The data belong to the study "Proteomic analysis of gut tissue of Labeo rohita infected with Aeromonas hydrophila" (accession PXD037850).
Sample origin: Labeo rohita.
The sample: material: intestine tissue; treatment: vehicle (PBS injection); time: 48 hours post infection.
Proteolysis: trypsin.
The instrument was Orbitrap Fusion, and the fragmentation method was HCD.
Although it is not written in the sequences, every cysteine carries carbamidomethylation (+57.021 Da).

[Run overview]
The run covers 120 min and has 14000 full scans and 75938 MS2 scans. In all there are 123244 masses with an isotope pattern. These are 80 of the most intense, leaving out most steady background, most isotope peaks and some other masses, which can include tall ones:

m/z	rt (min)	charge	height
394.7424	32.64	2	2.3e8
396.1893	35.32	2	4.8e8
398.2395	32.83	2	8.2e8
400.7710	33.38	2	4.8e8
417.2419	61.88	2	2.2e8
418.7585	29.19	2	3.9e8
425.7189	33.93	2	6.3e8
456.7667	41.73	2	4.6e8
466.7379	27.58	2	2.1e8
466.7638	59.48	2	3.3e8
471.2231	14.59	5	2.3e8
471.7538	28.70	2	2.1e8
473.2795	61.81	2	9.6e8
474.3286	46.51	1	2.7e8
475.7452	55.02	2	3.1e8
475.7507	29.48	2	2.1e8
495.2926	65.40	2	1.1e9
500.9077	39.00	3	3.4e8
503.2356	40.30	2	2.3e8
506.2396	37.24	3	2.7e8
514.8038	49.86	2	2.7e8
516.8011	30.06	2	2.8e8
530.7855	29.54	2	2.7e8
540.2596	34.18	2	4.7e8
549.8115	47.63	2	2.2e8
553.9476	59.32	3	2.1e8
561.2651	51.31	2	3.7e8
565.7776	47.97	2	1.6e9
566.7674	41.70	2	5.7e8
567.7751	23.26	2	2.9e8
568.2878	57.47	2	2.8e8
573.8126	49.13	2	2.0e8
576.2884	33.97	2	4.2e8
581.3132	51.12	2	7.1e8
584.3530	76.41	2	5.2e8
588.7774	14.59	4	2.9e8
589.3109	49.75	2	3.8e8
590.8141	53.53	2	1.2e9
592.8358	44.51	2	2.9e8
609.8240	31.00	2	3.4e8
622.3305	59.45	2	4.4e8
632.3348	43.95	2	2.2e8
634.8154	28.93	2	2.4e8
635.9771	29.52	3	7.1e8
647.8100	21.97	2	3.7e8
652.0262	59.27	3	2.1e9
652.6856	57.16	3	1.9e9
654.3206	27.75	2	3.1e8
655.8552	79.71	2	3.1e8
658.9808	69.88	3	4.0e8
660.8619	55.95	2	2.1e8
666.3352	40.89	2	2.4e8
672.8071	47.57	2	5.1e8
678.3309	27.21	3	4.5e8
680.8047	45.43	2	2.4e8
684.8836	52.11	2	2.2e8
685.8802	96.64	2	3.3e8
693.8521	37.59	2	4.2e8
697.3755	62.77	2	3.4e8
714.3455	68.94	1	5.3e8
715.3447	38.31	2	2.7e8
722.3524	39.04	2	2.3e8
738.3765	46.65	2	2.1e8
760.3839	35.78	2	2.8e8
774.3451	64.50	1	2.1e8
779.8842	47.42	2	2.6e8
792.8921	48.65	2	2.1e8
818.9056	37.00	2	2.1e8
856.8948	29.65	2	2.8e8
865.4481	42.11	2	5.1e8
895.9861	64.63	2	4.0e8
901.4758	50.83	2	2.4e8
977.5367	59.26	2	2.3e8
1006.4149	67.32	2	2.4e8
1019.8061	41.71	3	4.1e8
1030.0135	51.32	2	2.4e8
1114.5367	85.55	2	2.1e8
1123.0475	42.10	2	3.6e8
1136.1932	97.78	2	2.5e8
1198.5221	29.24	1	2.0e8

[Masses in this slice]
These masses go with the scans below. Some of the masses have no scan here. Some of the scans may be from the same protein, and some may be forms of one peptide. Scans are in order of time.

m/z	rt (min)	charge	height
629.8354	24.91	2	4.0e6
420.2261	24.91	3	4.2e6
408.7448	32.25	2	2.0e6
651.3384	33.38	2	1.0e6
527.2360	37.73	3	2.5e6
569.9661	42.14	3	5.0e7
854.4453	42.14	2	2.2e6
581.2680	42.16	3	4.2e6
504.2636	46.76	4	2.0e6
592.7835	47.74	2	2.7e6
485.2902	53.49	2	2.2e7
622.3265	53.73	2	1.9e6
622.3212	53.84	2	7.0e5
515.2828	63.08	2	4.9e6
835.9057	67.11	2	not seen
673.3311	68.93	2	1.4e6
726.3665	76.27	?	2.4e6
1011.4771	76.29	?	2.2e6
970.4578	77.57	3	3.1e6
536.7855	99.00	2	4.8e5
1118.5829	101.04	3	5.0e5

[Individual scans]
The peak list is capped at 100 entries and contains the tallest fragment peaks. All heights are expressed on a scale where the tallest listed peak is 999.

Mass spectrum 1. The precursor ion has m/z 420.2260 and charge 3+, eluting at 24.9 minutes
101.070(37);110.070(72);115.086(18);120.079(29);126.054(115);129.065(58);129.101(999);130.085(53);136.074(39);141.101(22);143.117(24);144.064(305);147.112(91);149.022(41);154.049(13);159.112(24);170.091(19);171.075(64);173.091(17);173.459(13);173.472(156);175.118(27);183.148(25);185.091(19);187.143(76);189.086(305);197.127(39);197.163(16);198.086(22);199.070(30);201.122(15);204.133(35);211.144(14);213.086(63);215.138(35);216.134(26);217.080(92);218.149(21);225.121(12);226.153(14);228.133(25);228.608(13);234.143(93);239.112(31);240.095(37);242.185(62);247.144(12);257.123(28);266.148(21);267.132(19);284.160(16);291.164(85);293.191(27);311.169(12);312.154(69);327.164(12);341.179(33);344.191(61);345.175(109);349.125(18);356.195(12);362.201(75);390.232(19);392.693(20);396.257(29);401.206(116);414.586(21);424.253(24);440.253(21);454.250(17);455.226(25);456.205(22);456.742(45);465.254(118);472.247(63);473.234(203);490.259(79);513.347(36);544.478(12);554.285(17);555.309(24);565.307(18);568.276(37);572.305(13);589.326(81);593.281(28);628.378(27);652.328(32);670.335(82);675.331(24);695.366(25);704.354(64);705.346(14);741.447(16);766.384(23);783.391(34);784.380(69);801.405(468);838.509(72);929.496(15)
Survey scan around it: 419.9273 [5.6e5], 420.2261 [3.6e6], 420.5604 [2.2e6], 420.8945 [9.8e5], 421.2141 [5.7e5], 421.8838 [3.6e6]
Explained peaks: 147.112 [y1 +K] | 234.143 [y2 +S] | 362.201 [y3 +Q] | 490.259 [y4 +Q] | 589.326 [y5 +V] | 704.354 [y6 +D] | 801.405 [y7 +P] | 401.206 [y7++] | 929.496 [y8 +K] | 465.254 [y8++] | 217.080 [b2 +DT] | 555.309 [b5 +IKP] | 670.335 [b6 +D] | 129.101 [y1-H2O] | 130.085 [y1-NH3] | 216.134 [y2-H2O] | 344.191 [y3-H2O] | 345.175 [y3-NH3] | 173.091 [y3-NH3++] | 472.247 [y4-H2O] | 473.234 [y4-NH3] | 572.305 [y5-NH3] | 783.391 [y7-H2O] | 784.380 [y7-NH3] | 392.693 [y7-NH3++] | 456.742 [y8-NH3++] | 199.070 [b2-H2O] | 312.154 [b3-H2O] | 652.328 [b6-H2O] | 189.086 [a2] | 185.091 [internal PD-CO] | 187.143 [internal TI-CO] | 197.127 [internal TI-H2O] | 213.086 [internal PD] | 215.138 [internal TI] | 226.153 [internal KP] | 228.133 [internal VQ] | 242.185 [internal IK] | 257.123 [internal QQ] | 341.179 [internal KPD] | 101.070 [immonium Q]
Hits:
- DTIKPDVQQSK (prob. 99%)
Protein: thioredoxin-dependent peroxiredoxin (ROHU_009291, A0A498M0B1)

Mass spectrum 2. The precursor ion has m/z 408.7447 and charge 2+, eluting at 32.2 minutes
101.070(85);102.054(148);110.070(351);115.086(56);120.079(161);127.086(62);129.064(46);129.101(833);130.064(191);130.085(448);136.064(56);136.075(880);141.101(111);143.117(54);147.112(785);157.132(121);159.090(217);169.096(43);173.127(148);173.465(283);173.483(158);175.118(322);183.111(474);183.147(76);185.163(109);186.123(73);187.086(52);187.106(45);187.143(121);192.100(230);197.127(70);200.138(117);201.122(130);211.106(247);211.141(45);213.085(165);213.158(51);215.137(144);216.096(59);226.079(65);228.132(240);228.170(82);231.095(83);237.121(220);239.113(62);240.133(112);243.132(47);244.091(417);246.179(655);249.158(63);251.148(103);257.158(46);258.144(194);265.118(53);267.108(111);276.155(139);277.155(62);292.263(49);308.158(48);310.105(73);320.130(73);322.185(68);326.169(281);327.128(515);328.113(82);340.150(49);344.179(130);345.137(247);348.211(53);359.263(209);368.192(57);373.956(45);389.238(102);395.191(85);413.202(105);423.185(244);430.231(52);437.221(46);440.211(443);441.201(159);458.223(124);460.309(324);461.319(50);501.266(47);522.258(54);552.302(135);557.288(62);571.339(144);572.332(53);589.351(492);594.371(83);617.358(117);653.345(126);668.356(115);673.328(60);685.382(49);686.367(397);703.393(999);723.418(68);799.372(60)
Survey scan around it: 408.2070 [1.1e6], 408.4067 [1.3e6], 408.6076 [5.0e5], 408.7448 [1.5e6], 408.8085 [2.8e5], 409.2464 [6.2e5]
Explained peaks: 147.112 [y1 +K] | 246.179 [y2 +V] | 359.263 [y3 +I] | 460.309 [y4 +T] | 589.351 [y5 +E] | 703.393 [y6 +N] | 228.132 [b2 +LN] | 458.223 [b4 +ET] | 129.101 [y1-H2O] | 130.085 [y1-NH3] | 228.170 [y2-H2O] | 571.339 [y5-H2O] | 685.382 [y6-H2O] | 686.367 [y6-NH3] | 211.106 [b2-NH3] | 340.150 [b3-NH3] | 440.211 [b4-H2O] | 653.345 [b6-NH3] | 200.138 [a2] | 326.169 [internal ETI-H2O] | 327.128 [internal NET-H2O] | 344.179 [internal ETI] | 345.137 [internal NET] | 102.054 [immonium E]
Hits:
- LNETIVK (prob. 99%)
Protein: 26S proteasome non-ATPase regulatory subunit 14 (ROHU_010830, A0A498LT27)

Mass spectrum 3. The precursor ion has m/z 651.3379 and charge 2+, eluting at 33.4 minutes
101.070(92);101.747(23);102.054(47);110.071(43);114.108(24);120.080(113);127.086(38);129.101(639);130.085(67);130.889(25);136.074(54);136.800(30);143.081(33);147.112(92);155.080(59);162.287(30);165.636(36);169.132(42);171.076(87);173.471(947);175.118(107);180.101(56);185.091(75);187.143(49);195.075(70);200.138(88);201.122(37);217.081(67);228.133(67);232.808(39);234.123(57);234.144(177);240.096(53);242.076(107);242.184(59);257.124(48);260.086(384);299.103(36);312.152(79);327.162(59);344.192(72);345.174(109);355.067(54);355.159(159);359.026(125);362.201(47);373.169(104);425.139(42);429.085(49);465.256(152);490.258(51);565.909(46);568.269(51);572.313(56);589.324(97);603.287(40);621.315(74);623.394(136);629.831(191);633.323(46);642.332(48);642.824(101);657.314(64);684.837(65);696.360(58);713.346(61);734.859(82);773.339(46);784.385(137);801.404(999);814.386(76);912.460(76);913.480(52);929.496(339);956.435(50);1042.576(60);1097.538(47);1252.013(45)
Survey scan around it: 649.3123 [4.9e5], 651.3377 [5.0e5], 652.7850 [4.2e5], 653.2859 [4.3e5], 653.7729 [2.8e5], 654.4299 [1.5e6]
Against scan 1, the neutral mass is about 43.01 Da heavier. Shared peaks include scan 1's y1, y2, y3, y4, y5, y7, y8 and y8++. Shifted by that mass: that scan's b2 to 260.086, b6 to 713.346.
Explained peaks: 147.112 [y1 +K] | 234.144 [y2 +S] | 362.201 [y3 +Q] | 490.258 [y4 +Q] | 589.324 [y5 +V] | 801.404 [y7 +PD] | 929.496 [y8 +K] | 465.256 [y8++] | 1042.576 [y9 +I] | 572.313 [y10++ +T] | 260.086 [b2 +(carb)-DT] | 373.169 [b3 +I] | 713.346 [b6 +KPD] | 129.101 [y1-H2O] | 130.085 [y1-NH3] | 344.192 [y3-H2O] | 784.385 [y7-NH3] | 912.460 [y8-NH3] | 242.076 [b2-H2O] | 355.159 [b3-H2O] | 345.174 [a3] | 642.332 [precursor-H2O++] | 642.824 [precursor-NH3++] | 200.138 [internal VQ-CO] | 228.133 [internal VQ] | 242.184 [internal IK] | 257.124 [internal QQ] | 312.152 [internal PDV] | 568.269 [internal PDVQQ] | 101.070 [immonium Q]
Hits:
- (carb)-DTIKPDVQQSK (prob. 85%)
Protein: thioredoxin-dependent peroxiredoxin (ROHU_009291, A0A498M0B1)

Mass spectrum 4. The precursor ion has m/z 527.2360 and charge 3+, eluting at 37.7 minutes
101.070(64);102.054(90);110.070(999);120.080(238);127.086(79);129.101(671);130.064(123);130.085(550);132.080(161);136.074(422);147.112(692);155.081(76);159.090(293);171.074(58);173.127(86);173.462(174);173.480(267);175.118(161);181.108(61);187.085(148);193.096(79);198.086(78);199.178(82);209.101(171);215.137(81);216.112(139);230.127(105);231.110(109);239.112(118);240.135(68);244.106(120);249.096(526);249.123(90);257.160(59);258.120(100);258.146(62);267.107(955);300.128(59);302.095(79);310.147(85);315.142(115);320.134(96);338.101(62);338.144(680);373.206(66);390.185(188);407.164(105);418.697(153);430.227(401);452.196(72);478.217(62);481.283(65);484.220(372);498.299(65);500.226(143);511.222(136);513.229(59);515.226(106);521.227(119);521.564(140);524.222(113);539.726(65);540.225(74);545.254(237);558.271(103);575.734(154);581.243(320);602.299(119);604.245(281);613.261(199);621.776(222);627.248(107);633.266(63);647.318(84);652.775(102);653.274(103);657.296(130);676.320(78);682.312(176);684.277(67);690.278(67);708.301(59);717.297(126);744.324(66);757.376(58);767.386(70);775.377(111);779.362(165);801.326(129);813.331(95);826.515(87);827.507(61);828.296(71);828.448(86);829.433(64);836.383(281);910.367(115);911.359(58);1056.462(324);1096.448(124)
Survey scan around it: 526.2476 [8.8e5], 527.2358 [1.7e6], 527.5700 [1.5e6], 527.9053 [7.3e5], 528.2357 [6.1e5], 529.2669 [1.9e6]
Explained peaks: 147.112 [y1 +K] | 373.206 [y3 +PE] | 430.227 [y4 +G] | 545.254 [y5 +D] | 682.312 [y6 +H] | 779.362 [y7 +P] | 390.185 [y7++] | 836.383 [y8 +G] | 418.697 [y8++] | 500.226 [y9++ +Y] | 1056.462 [y10 +G] | 621.776 [y11++ +W] | 657.296 [y12++ +A] | 484.220 [y13+++ +H] | 267.107 [b2 +(ac)-SH] | 338.144 [b3 +A] | 524.222 [b4 +W] | 581.243 [b5 +G] | 801.326 [b7 +YG] | 575.734 [b10++ +PHD] | 604.245 [b11++ +G] | 652.775 [b12++ +P] | 717.297 [b13++ +E] | 129.101 [y1-H2O] | 130.085 [y1-NH3] | 258.146 [y2-H2O] | 613.261 [y11-NH3++] | 249.096 [b2-H2O] | 320.134 [b3-H2O] | 102.054 [a1] | 239.112 [a2] | 310.147 [a3] | 521.227 [precursor-H2O+++] | 127.086 [internal GP-CO] | 155.081 [internal GP] | 181.108 [internal HA-CO] | 209.101 [internal HA] | 216.112 [internal WG-CO] | 230.127 [internal AW-CO] | 244.106 [internal WG] | 258.120 [internal AW] | 315.142 [internal AWG] | 407.164 [internal GPHD] | 110.070 [immonium H] | 136.074 [immonium Y] | 159.090 [immonium W] | 521.564 [precursor-H2O+++ isotope] | 653.274 [b12++ isotope]
Hits:
- (ac)-SHAWGYGPHDGPEK (prob. 99%)
Protein: Carbonic anhydrase (H4Q32_004144, A0ABQ8MXP8)

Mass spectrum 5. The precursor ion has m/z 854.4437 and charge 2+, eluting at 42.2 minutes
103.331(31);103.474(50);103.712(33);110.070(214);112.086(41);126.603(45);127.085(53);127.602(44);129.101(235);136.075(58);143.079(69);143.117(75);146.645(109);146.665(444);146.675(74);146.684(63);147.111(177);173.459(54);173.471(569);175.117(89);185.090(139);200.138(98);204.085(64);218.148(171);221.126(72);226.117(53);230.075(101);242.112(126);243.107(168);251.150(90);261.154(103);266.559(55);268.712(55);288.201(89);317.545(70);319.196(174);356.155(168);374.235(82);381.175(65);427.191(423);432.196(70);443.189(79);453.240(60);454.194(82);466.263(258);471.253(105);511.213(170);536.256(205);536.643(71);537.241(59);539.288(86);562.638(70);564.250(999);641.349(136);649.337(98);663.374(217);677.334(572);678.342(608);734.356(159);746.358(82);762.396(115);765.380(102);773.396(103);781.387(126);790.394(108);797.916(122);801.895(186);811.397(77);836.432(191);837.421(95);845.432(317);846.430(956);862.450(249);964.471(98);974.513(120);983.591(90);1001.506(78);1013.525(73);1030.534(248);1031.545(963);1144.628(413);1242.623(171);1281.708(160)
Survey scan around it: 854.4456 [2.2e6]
Explained peaks: 147.111 [y1 +K] | 218.148 [y2 +A] | 319.196 [y3 +T] | 466.263 [y4 +F] | 678.342 [y6 +PD] | 846.430 [y8 +PA] | 1031.545 [y10 +GK] | 1144.628 [y11 +I] | 641.349 [y12++ +H] | 762.396 [y15++ +GNA] | 797.916 [y16++ +A] | 185.090 [b2 +(ac)-AA] | 242.112 [b3 +G] | 356.155 [b4 +N] | 427.191 [b5 +A] | 564.250 [b6 +H] | 677.334 [b7 +I] | 734.356 [b8 +G] | 862.450 [b9 +K] | 1030.534 [b11 +PA] | 1242.623 [b13 +PD] | 781.387 [b16++ +FTA] | 129.101 [y1-H2O] | 200.138 [y2-H2O] | 471.253 [b10-H2O++] | 536.256 [a6] | 649.337 [a7] | 845.432 [precursor-H2O++] | 243.107 [internal AGN] | 251.150 [internal HI] | 381.175 [internal PAPD] | 110.070 [immonium H]
Hits:
- (ac)-AAGNAHIGKPAPDFTAK (prob. 99%)
Protein: thioredoxin-dependent peroxiredoxin (ROHU_009291, A0A498M0B1)

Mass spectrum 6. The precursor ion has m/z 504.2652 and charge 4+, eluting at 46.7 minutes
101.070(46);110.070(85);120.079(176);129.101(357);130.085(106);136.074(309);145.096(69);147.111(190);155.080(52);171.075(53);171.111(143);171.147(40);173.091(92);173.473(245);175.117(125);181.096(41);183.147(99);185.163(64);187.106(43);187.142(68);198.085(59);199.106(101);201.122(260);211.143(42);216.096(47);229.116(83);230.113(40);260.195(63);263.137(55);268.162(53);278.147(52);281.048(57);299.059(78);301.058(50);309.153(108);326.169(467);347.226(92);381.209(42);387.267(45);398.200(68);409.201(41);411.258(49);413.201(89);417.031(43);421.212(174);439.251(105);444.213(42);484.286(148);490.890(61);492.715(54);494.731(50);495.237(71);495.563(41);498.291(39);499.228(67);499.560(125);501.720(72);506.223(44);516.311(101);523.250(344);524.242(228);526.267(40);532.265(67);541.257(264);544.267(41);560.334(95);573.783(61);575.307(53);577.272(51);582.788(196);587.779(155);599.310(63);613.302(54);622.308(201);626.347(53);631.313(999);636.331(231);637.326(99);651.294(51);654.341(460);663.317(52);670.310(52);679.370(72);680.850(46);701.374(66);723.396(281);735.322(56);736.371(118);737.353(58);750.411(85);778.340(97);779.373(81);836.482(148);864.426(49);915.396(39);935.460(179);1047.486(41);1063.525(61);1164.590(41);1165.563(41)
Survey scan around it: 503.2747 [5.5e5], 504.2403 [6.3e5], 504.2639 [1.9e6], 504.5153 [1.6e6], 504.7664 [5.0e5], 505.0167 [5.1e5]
Explained peaks: 147.111 [y1 +K] | 260.195 [y2 +L] | 347.226 [y3 +S] | 484.286 [y4 +H] | 599.310 [y5 +D] | 736.371 [y6 +H] | 864.426 [y7 +Q] | 935.460 [y8 +A] | 1063.525 [y9 +Q] | 532.265 [y9++] | 582.788 [y10++ +T] | 631.313 [y11++ +P] | 421.212 [y11+++] | 680.850 [y12++ +V] | 216.096 [b2 +QS] | 541.257 [b5 +PID] | 654.341 [b6 +I] | 129.101 [y1-H2O] | 130.085 [y1-NH3] | 573.783 [y10-H2O++] | 622.308 [y11-H2O++] | 198.085 [b2-H2O] | 409.201 [b4-NH3] | 523.250 [b5-H2O] | 636.331 [b6-H2O] | 101.070 [a1] | 626.347 [a6] | 171.111 [internal PT-CO] | 181.096 [internal PT-H2O] | 183.147 [internal PI-CO] | 199.106 [internal PT] | 201.122 [internal SL] | 211.143 [internal PI] | 229.116 [internal ID] | 230.113 [internal TQ] | 326.169 [internal PID] | 398.200 [internal PTQA] | 411.258 [internal IVPT] | 413.201 [internal SPID] | 439.251 [internal PIDI] | 663.317 [internal PTQAQH] | 110.070 [immonium H]
Hits:
- QSPIDIVPTQAQHDHSLK (prob. 99%)
Protein: Carbonic anhydrase (H4Q32_004144, A0ABQ8MXP8)

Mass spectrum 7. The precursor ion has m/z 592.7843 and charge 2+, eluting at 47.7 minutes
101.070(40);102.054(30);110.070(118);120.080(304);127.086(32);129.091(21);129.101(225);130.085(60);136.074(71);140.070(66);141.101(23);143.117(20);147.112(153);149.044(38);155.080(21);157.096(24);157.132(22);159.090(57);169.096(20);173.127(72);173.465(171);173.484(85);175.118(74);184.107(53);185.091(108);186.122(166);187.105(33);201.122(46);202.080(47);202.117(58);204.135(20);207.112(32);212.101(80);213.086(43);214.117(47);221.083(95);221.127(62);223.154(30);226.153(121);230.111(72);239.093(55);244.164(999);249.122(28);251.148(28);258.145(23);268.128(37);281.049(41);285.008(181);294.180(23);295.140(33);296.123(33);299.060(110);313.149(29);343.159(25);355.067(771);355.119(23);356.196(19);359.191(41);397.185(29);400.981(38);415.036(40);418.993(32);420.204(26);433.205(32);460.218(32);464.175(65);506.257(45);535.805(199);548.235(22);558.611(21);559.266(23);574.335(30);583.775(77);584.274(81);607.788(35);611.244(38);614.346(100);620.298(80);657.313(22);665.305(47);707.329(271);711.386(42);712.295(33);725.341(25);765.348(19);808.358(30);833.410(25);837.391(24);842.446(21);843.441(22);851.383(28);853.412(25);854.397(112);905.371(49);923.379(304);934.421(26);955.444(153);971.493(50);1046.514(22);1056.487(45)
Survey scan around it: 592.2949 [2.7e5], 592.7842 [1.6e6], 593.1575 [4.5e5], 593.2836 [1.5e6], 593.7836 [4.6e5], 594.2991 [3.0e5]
Explained peaks: 147.112 [y1 +K] | 244.164 [y2 +P] | 359.191 [y3 +D] | 506.257 [y4 +F] | 620.298 [y5 +N] | 707.329 [y6 +S] | 854.397 [y7 +F] | 955.444 [y8 +T] | 1056.487 [y9 +T] | 230.111 [b2 +QT] | 129.101 [y1-H2O] | 130.085 [y1-NH3] | 226.153 [y2-H2O] | 212.101 [b2-H2O] | 213.086 [b2-NH3] | 313.149 [b3-H2O] | 460.218 [b4-H2O] | 548.235 [b5-NH3] | 808.358 [b7-H2O] | 923.379 [b8-H2O] | 101.070 [a1] | 202.117 [a2] | 583.775 [precursor-H2O++] | 202.080 [internal SN] | 221.127 [internal TF-CO] | 249.122 [internal TF] | 464.175 [internal SNFD] | 120.080 [immonium F] | 584.274 [precursor-H2O++ isotope]
Hits:
- QTTFSNFDPK (prob. 99%)
Protein: Carbonic anhydrase (H4Q32_004144, A0ABQ8MXP8)

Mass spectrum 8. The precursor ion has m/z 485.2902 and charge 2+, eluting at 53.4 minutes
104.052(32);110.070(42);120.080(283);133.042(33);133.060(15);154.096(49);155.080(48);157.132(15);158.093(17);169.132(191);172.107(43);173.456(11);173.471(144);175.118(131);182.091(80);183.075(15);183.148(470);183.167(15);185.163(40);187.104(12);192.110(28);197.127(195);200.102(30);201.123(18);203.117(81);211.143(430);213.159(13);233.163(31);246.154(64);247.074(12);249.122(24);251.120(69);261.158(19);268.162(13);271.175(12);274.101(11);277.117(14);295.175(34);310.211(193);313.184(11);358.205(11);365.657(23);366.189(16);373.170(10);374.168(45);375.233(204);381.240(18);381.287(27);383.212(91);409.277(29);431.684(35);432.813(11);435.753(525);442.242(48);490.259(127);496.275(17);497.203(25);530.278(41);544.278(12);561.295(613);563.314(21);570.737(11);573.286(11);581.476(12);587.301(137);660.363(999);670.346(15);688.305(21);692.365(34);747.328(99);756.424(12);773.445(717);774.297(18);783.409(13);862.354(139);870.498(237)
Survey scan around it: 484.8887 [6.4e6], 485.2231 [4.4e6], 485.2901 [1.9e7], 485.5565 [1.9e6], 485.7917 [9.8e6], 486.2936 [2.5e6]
Explained peaks: 175.118 [y1 +R] | 375.233 [y3 +SL] | 490.259 [y4 +D] | 561.295 [y5 +A] | 660.363 [y6 +V] | 773.445 [y7 +L] | 870.498 [y8 +P] | 435.753 [y8++] | 197.127 [b2 +VP] | 310.211 [b3 +L] | 409.277 [b4 +V] | 158.093 [y1-NH3] | 271.175 [y2-NH3] | 358.205 [y3-NH3] | 756.424 [y7-NH3] | 169.132 [a2] | 183.148 [internal PL-CO] | 185.163 [internal LV-CO] | 201.123 [internal SL] | 211.143 [internal PL] | 213.159 [internal LV] | 274.101 [internal ADS] | 373.170 [internal VADS] | 496.275 [internal PLVAD]
Hits:
- VPLVADSLR (prob. 99%)
Protein: thioredoxin-dependent peroxiredoxin (ROHU_009291, A0A498M0B1)
Likely also present: QAIFMDCGFHAR/3 at m/z 484.89, with 200.102 [b2] | 246.154 [y2] | 313.184 [b3] | 383.212 [y3] | 530.278 [y4] | 587.301 [y5] | 747.328 [y6] | 862.354 [y7]

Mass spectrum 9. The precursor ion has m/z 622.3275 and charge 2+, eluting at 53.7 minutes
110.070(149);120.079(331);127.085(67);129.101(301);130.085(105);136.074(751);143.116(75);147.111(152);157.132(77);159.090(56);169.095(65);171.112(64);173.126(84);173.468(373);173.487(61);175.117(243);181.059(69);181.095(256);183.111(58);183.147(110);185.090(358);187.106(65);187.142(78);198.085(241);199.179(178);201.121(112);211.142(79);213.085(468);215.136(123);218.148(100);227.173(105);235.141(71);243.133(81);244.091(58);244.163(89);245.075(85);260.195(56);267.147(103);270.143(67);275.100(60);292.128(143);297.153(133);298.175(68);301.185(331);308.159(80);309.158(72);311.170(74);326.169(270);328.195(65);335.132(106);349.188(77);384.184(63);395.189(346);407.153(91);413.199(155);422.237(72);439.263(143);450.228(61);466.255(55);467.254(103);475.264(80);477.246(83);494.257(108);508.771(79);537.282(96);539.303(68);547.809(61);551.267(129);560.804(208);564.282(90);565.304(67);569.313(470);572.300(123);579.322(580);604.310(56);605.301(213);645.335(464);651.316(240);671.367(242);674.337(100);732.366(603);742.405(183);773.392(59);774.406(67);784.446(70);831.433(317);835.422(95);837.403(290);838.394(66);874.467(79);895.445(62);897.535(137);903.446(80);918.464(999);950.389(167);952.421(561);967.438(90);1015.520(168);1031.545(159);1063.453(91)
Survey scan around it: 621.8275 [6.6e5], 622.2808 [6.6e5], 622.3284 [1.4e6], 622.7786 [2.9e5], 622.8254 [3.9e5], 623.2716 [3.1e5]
Explained peaks: 147.111 [y1 +K] | 218.148 [y2 +A] | 349.188 [y3 +M] | 477.246 [y4 +Q] | 645.335 [y6 +PA] | 732.366 [y7 +S] | 831.433 [y8 +V] | 918.464 [y9 +S] | 1031.545 [y10 +I] | 213.085 [b2 +DP] | 326.169 [b3 +I] | 413.199 [b4 +S] | 895.445 [b9] | 129.101 [y1-H2O] | 130.085 [y1-NH3] | 201.121 [y2-NH3] | 308.159 [b3-H2O] | 395.189 [b4-H2O] | 494.257 [b5-H2O] | 185.090 [a2] | 298.175 [a3] | 297.153 [internal PAQ] | 384.184 [internal SPAQ]
Hits:
- DPISVSPAQMAK (prob. 90%)
Protein: Carbonic anhydrase (H4Q32_004144, A0ABQ8MXP8)

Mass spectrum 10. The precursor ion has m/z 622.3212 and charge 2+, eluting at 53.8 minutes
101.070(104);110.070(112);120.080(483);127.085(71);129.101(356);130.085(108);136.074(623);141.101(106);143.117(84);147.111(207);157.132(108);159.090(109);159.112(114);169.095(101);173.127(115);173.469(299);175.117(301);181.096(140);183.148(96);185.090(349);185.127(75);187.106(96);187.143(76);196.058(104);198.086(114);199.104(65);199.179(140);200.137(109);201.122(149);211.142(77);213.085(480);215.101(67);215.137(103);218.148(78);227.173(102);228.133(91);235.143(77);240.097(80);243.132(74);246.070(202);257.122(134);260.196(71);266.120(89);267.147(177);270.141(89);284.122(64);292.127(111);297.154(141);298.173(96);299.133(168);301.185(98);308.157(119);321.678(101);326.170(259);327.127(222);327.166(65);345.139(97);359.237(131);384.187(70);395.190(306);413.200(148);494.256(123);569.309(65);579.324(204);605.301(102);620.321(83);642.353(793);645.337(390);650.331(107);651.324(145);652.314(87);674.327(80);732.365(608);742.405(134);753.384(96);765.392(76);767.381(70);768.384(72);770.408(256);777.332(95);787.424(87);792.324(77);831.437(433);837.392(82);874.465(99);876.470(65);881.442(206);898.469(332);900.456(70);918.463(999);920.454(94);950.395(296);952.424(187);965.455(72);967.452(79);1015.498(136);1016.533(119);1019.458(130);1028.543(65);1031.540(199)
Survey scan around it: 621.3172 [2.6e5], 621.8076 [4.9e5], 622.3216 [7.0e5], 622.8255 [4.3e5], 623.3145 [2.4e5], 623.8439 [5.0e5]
The same precursor as scan 9 and at about the same time. The peaks in common include scan 9's b4, y1, y2, y6, y7, y8, y9 and y10.
Explained peaks: 147.111 [y1 +K] | 218.148 [y2 +A] | 645.337 [y6] | 732.365 [y7 +S] | 831.437 [y8 +V] | 918.463 [y9 +S] | 1031.540 [y10 +I] | 213.085 [b2 +DP] | 326.170 [b3 +I] | 413.200 [b4 +S] | 767.381 [b8] | 129.101 [y1-H2O] | 130.085 [y1-NH3] | 200.137 [y2-H2O] | 201.122 [y2-NH3] | 900.456 [y9-H2O] | 308.157 [b3-H2O] | 395.190 [b4-H2O] | 494.256 [b5-H2O] | 185.090 [a2] | 298.173 [a3] | 297.154 [internal PAQ] | 384.187 [internal SPAQ] | 101.070 [immonium Q]
Hits:
- DPISVSPAQMAK (prob. 99%)
Protein: Carbonic anhydrase (H4Q32_004144, A0ABQ8MXP8)

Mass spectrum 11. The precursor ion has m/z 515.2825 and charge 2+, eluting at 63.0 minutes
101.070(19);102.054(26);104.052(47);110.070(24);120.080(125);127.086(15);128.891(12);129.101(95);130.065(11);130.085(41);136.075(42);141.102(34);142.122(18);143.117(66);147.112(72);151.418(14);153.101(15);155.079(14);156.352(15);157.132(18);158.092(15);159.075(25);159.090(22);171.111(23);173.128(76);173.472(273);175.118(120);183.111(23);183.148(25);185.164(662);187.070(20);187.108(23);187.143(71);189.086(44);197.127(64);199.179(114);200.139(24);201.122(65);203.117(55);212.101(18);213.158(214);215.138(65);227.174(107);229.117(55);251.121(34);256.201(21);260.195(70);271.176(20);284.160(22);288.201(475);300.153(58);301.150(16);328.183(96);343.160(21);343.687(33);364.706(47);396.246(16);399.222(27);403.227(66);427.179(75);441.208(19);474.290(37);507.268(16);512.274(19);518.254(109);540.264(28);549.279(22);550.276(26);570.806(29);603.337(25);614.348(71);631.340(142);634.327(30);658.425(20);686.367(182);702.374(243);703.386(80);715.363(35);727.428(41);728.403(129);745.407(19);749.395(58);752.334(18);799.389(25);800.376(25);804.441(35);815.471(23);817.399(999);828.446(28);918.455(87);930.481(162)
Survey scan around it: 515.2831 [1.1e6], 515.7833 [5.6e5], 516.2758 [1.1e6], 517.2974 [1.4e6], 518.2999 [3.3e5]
Explained peaks: 175.118 [y1 +R] | 288.201 [y2 +I] | 403.227 [y3 +D] | 518.254 [y4 +D] | 631.340 [y5 +L] | 702.374 [y6 +A] | 817.399 [y7 +D] | 930.481 [y8 +L] | 213.158 [b2 +VL] | 328.183 [b3 +D] | 399.222 [b4 +A] | 158.092 [y1-NH3] | 271.176 [y2-NH3] | 799.389 [y7-H2O] | 800.376 [y7-NH3] | 185.164 [a2] | 159.075 [internal DA-CO] | 187.070 [internal DA] | 201.122 [internal LD-CO] | 229.117 [internal LD] | 300.153 [internal LDA]
Hits:
- VLDALDDIR (prob. 99%)
Protein: Carbonic anhydrase (H4Q32_004144, A0ABQ8MXP8)

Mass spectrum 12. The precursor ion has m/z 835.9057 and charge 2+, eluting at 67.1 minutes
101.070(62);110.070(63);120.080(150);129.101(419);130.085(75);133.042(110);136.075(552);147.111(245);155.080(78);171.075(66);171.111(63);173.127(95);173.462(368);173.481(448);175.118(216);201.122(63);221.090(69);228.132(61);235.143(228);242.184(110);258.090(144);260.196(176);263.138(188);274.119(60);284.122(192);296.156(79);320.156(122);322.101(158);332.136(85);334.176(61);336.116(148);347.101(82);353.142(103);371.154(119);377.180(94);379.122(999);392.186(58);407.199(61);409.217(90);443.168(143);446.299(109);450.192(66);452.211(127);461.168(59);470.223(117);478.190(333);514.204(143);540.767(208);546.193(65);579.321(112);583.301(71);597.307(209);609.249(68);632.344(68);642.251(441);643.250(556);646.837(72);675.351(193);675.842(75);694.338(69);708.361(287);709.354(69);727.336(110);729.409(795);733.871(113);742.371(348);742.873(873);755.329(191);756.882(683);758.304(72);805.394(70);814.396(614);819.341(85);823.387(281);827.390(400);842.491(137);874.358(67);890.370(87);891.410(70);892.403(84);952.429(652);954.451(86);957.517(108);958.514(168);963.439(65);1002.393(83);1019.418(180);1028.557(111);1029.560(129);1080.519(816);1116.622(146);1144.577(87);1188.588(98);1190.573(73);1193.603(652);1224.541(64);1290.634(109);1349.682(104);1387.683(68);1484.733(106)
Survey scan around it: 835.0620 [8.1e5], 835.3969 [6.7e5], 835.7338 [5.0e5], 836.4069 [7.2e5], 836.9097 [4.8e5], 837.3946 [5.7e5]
Explained peaks: 175.118 [y1 +R] | 409.217 [y3 +AY] | 579.321 [y5 +GI] | 708.361 [y6 +E] | 823.387 [y7 +D] | 952.429 [y8 +E] | 1080.519 [y9 +K] | 540.767 [y9++] | 1193.603 [y10 +L] | 597.307 [y10++] | 646.837 [y11++ +V] | 675.351 [y12++ +G] | 756.882 [y13++ +Y] | 322.101 [b2 +(carb)-DY] | 379.122 [b3 +G] | 478.190 [b4 +V] | 963.439 [b8] | 392.186 [y3-NH3] | 450.192 [a4] | 827.390 [precursor-NH3++] | 320.156 [internal YGV] | 136.075 [immonium Y]
Hits:
- (carb)-DYGVLKEDEGIAYR (prob. 75%)
Protein: thioredoxin-dependent peroxiredoxin (ROHU_009291, A0A498M0B1), if the peptide is right

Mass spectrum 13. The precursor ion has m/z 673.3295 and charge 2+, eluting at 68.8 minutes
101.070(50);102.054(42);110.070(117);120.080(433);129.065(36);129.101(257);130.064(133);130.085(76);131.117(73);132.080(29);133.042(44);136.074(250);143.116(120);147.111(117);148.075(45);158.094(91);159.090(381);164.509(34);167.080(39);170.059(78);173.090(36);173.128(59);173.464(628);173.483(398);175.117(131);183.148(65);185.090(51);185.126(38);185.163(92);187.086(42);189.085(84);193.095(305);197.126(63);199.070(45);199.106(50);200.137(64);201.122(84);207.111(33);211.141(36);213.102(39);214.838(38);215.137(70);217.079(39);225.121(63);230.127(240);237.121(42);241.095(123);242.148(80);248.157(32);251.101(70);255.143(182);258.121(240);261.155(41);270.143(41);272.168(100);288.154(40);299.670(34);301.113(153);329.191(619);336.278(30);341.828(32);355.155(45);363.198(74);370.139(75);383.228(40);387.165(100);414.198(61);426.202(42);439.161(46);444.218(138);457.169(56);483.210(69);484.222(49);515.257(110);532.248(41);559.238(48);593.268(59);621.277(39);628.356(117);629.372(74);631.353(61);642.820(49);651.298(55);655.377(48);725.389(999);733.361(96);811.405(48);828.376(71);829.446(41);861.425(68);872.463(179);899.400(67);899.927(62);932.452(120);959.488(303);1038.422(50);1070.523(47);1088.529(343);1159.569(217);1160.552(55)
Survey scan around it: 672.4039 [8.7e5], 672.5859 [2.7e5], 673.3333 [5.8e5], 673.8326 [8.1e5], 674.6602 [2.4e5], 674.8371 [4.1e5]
Explained peaks: 175.117 [y1 +R] | 272.168 [y2 +P] | 329.191 [y3 +G] | 444.218 [y4 +N(deam)] | 515.257 [y5 +A] | 725.389 [y7 +PI] | 363.198 [y7++] | 872.463 [y8 +F] | 959.488 [y9 +S] | 1088.529 [y10 +E] | 1159.569 [y11 +A] | 258.121 [b2 +WA] | 387.165 [b3 +E] | 158.094 [y1-NH3] | 255.143 [y2-NH3] | 1070.523 [y10-H2O] | 230.127 [a2] | 183.148 [internal PI-CO] | 185.126 [internal IA] | 189.085 [internal ES-CO] | 199.070 [internal ES-H2O] | 211.141 [internal PI] | 217.079 [internal ES] | 102.054 [immonium E] | 120.080 [immonium F] | 159.090 [immonium W]
Hits:
- WAESFPIAN(deam)GPR (prob. 99%)
Protein: Carbonic anhydrase (H4Q32_004144, A0ABQ8MXP8)

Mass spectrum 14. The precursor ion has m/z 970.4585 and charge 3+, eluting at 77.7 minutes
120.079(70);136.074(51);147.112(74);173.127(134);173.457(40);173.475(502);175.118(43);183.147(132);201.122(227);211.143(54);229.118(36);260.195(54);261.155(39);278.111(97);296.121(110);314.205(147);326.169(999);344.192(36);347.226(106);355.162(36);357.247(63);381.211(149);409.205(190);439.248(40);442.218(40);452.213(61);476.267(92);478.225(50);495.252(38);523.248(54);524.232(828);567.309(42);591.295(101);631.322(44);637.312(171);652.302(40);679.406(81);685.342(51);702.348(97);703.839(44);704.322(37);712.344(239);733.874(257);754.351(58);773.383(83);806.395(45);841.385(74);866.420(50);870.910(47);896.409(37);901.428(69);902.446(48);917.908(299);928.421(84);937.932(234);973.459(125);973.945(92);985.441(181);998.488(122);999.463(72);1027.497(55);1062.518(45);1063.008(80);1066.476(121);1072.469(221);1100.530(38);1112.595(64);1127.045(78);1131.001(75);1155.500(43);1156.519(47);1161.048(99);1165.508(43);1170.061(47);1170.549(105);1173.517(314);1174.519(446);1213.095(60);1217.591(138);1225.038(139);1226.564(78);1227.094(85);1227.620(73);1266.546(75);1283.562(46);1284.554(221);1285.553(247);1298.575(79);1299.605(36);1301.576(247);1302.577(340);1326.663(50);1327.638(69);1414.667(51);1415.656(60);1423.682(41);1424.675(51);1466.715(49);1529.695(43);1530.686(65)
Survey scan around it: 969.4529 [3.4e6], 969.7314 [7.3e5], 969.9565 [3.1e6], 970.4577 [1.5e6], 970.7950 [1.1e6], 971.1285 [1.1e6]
Explained peaks: 147.112 [y1 +K] | 260.195 [y2 +L] | 357.247 [y3 +P] | 679.406 [y6 +PPQ] | 937.932 [y15++] | 973.459 [y16++ +A] | 1066.476 [y18++ +GE] | 1131.001 [y19++ +E] | 1174.519 [y20++ +S] | 1225.038 [y21++ +T] | 1298.575 [y22++ +F] | 201.122 [b2 +SL] | 314.205 [b3 +L] | 1165.508 [y20-H2O++] | 1155.500 [b20-H2O++] | 173.127 [a2] | 120.079 [immonium F] | 136.074 [immonium Y]
Hits:
- SLLFTSEGEAPCCMVDNYRPPQPLK (prob. 99%)
Protein: Carbonic anhydrase (H4Q32_004144, A0ABQ8MXP8)

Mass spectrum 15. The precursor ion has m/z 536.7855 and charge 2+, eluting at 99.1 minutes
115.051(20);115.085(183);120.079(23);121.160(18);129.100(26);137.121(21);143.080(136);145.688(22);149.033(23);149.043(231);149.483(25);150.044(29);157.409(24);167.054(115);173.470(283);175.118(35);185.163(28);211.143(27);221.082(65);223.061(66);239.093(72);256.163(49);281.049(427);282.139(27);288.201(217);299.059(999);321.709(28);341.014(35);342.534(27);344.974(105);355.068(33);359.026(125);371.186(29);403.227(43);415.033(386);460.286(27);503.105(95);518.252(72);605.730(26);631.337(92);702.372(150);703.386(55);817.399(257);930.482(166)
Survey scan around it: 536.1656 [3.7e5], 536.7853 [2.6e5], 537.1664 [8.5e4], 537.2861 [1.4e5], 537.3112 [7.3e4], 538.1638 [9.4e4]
Compared with scan 11, the neutral mass is about 43.01 Da heavier. Shared peaks include scan 11's y1, y2, y3, y4, y5, y6, y7 and y8. Shifted by that mass: scan 11's b2 to 256.163, b3 to 371.186.
Explained peaks: 175.118 [y1 +R] | 288.201 [y2 +I] | 403.227 [y3 +D] | 518.252 [y4 +D] | 631.337 [y5 +L] | 702.372 [y6 +A] | 817.399 [y7 +D] | 930.482 [y8 +L] | 143.080 [b1 +(carb)-V] | 256.163 [b2 +L] | 371.186 [b3 +D] | 115.085 [a1]
Hits:
- (carb)-VLDALDDIR (prob. 90%)
Protein: Carbonic anhydrase (H4Q32_004144, A0ABQ8MXP8)

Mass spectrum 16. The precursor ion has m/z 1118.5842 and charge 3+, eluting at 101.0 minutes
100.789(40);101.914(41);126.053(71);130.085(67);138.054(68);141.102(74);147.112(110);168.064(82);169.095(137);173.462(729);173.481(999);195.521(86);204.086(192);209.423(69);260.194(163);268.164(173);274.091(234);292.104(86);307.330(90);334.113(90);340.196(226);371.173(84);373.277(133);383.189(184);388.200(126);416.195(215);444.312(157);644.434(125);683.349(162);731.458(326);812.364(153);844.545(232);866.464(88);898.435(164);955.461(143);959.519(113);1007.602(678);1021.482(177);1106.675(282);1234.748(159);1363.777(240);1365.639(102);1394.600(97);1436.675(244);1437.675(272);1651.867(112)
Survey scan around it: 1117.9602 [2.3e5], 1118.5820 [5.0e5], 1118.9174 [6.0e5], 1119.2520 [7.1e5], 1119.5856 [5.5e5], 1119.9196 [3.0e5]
Explained peaks: 147.112 [y1 +K] | 260.194 [y2 +L] | 373.277 [y3 +L] | 444.312 [y4 +A] | 644.434 [y6 +SL] | 731.458 [y7 +S] | 844.545 [y8 +I] | 1007.602 [y9 +Y] | 1106.675 [y10 +V] | 1234.748 [y11 +Q] | 1363.777 [y12 +E] | 959.519 [y18++] | 416.195 [b5] | 683.349 [b8 +PGL] | 898.435 [b10 +SQ] | 955.461 [b11 +G] | 1365.639 [b15] | 1436.675 [b16 +A] | 130.085 [y1-NH3] | 866.464 [y16-H2O++] | 388.200 [a5] | 141.102 [internal AP-CO] | 169.095 [internal AP] | 268.164 [internal PGL] | 383.189 [internal PAVD] | 1437.675 [b16 isotope]
Hits:
- LGGGMPGLSQGPPTDAPAVDTAEQVYISSLALLK (prob. 99%)
Protein: 26S proteasome non-ATPase regulatory subunit 14 (ROHU_010830, A0A498LT27)

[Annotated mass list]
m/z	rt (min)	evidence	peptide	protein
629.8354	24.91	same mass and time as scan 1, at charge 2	DTIKPDVQQSK	thioredoxin-dependent peroxiredoxin (A0A498M0B1)
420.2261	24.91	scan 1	DTIKPDVQQSK	thioredoxin-dependent peroxiredoxin (A0A498M0B1)
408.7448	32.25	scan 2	LNETIVK	26S proteasome non-ATPase regulatory subunit 14 (A0A498LT27)
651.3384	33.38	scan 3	(carb)-DTIKPDVQQSK	thioredoxin-dependent peroxiredoxin (A0A498M0B1)
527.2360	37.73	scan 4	(ac)-SHAWGYGPHDGPEK	Carbonic anhydrase (A0ABQ8MXP8)
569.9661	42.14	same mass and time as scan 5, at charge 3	(ac)-AAGNAHIGKPAPDFTAK	thioredoxin-dependent peroxiredoxin (A0A498M0B1)
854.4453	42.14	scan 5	(ac)-AAGNAHIGKPAPDFTAK	thioredoxin-dependent peroxiredoxin (A0A498M0B1)
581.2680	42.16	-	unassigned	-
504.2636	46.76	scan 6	QSPIDIVPTQAQHDHSLK	Carbonic anhydrase (A0ABQ8MXP8)
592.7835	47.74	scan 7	QTTFSNFDPK	Carbonic anhydrase (A0ABQ8MXP8)
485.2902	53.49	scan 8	VPLVADSLR	thioredoxin-dependent peroxiredoxin (A0A498M0B1)
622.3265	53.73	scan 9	DPISVSPAQMAK	Carbonic anhydrase (A0ABQ8MXP8)
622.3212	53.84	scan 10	DPISVSPAQMAK	Carbonic anhydrase (A0ABQ8MXP8)
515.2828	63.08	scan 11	VLDALDDIR	Carbonic anhydrase (A0ABQ8MXP8)
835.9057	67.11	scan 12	(carb)-DYGVLKEDEGIAYR (uncertain)	thioredoxin-dependent peroxiredoxin (A0A498M0B1), if the peptide is right
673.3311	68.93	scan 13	WAESFPIAN(deam)GPR	Carbonic anhydrase (A0ABQ8MXP8)
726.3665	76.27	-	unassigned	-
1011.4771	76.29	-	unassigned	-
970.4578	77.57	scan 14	SLLFTSEGEAPCCMVDNYRPPQPLK	Carbonic anhydrase (A0ABQ8MXP8)
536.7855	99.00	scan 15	(carb)-VLDALDDIR	Carbonic anhydrase (A0ABQ8MXP8)
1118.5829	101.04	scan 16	LGGGMPGLSQGPPTDAPAVDTAEQVYISSLALLK	26S proteasome non-ATPase regulatory subunit 14 (A0A498LT27)

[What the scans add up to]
- Scans 1, 3, 5 and 8: 3 peptides of thioredoxin-dependent peroxiredoxin (ROHU_009291, A0A498M0B1). These scans cover residues 2-18, 102-110 and 182-192 of its 199 residues. Scan 12 may belong here too.
- Scans 2 and 16: 2 peptides of 26S proteasome non-ATPase regulatory subunit 14 (ROHU_010830, A0A498LT27). These scans cover residues 7-40 and 215-221 of its 285 residues.
- Scans 4, 6, 7, 9, 10, 11, 13, 14 and 15: 7 peptides of Carbonic anhydrase (H4Q32_004144, A0ABQ8MXP8). These scans cover residues 2-45, 159-167, 172-181, 213-224 and 227-251 of its 260 residues.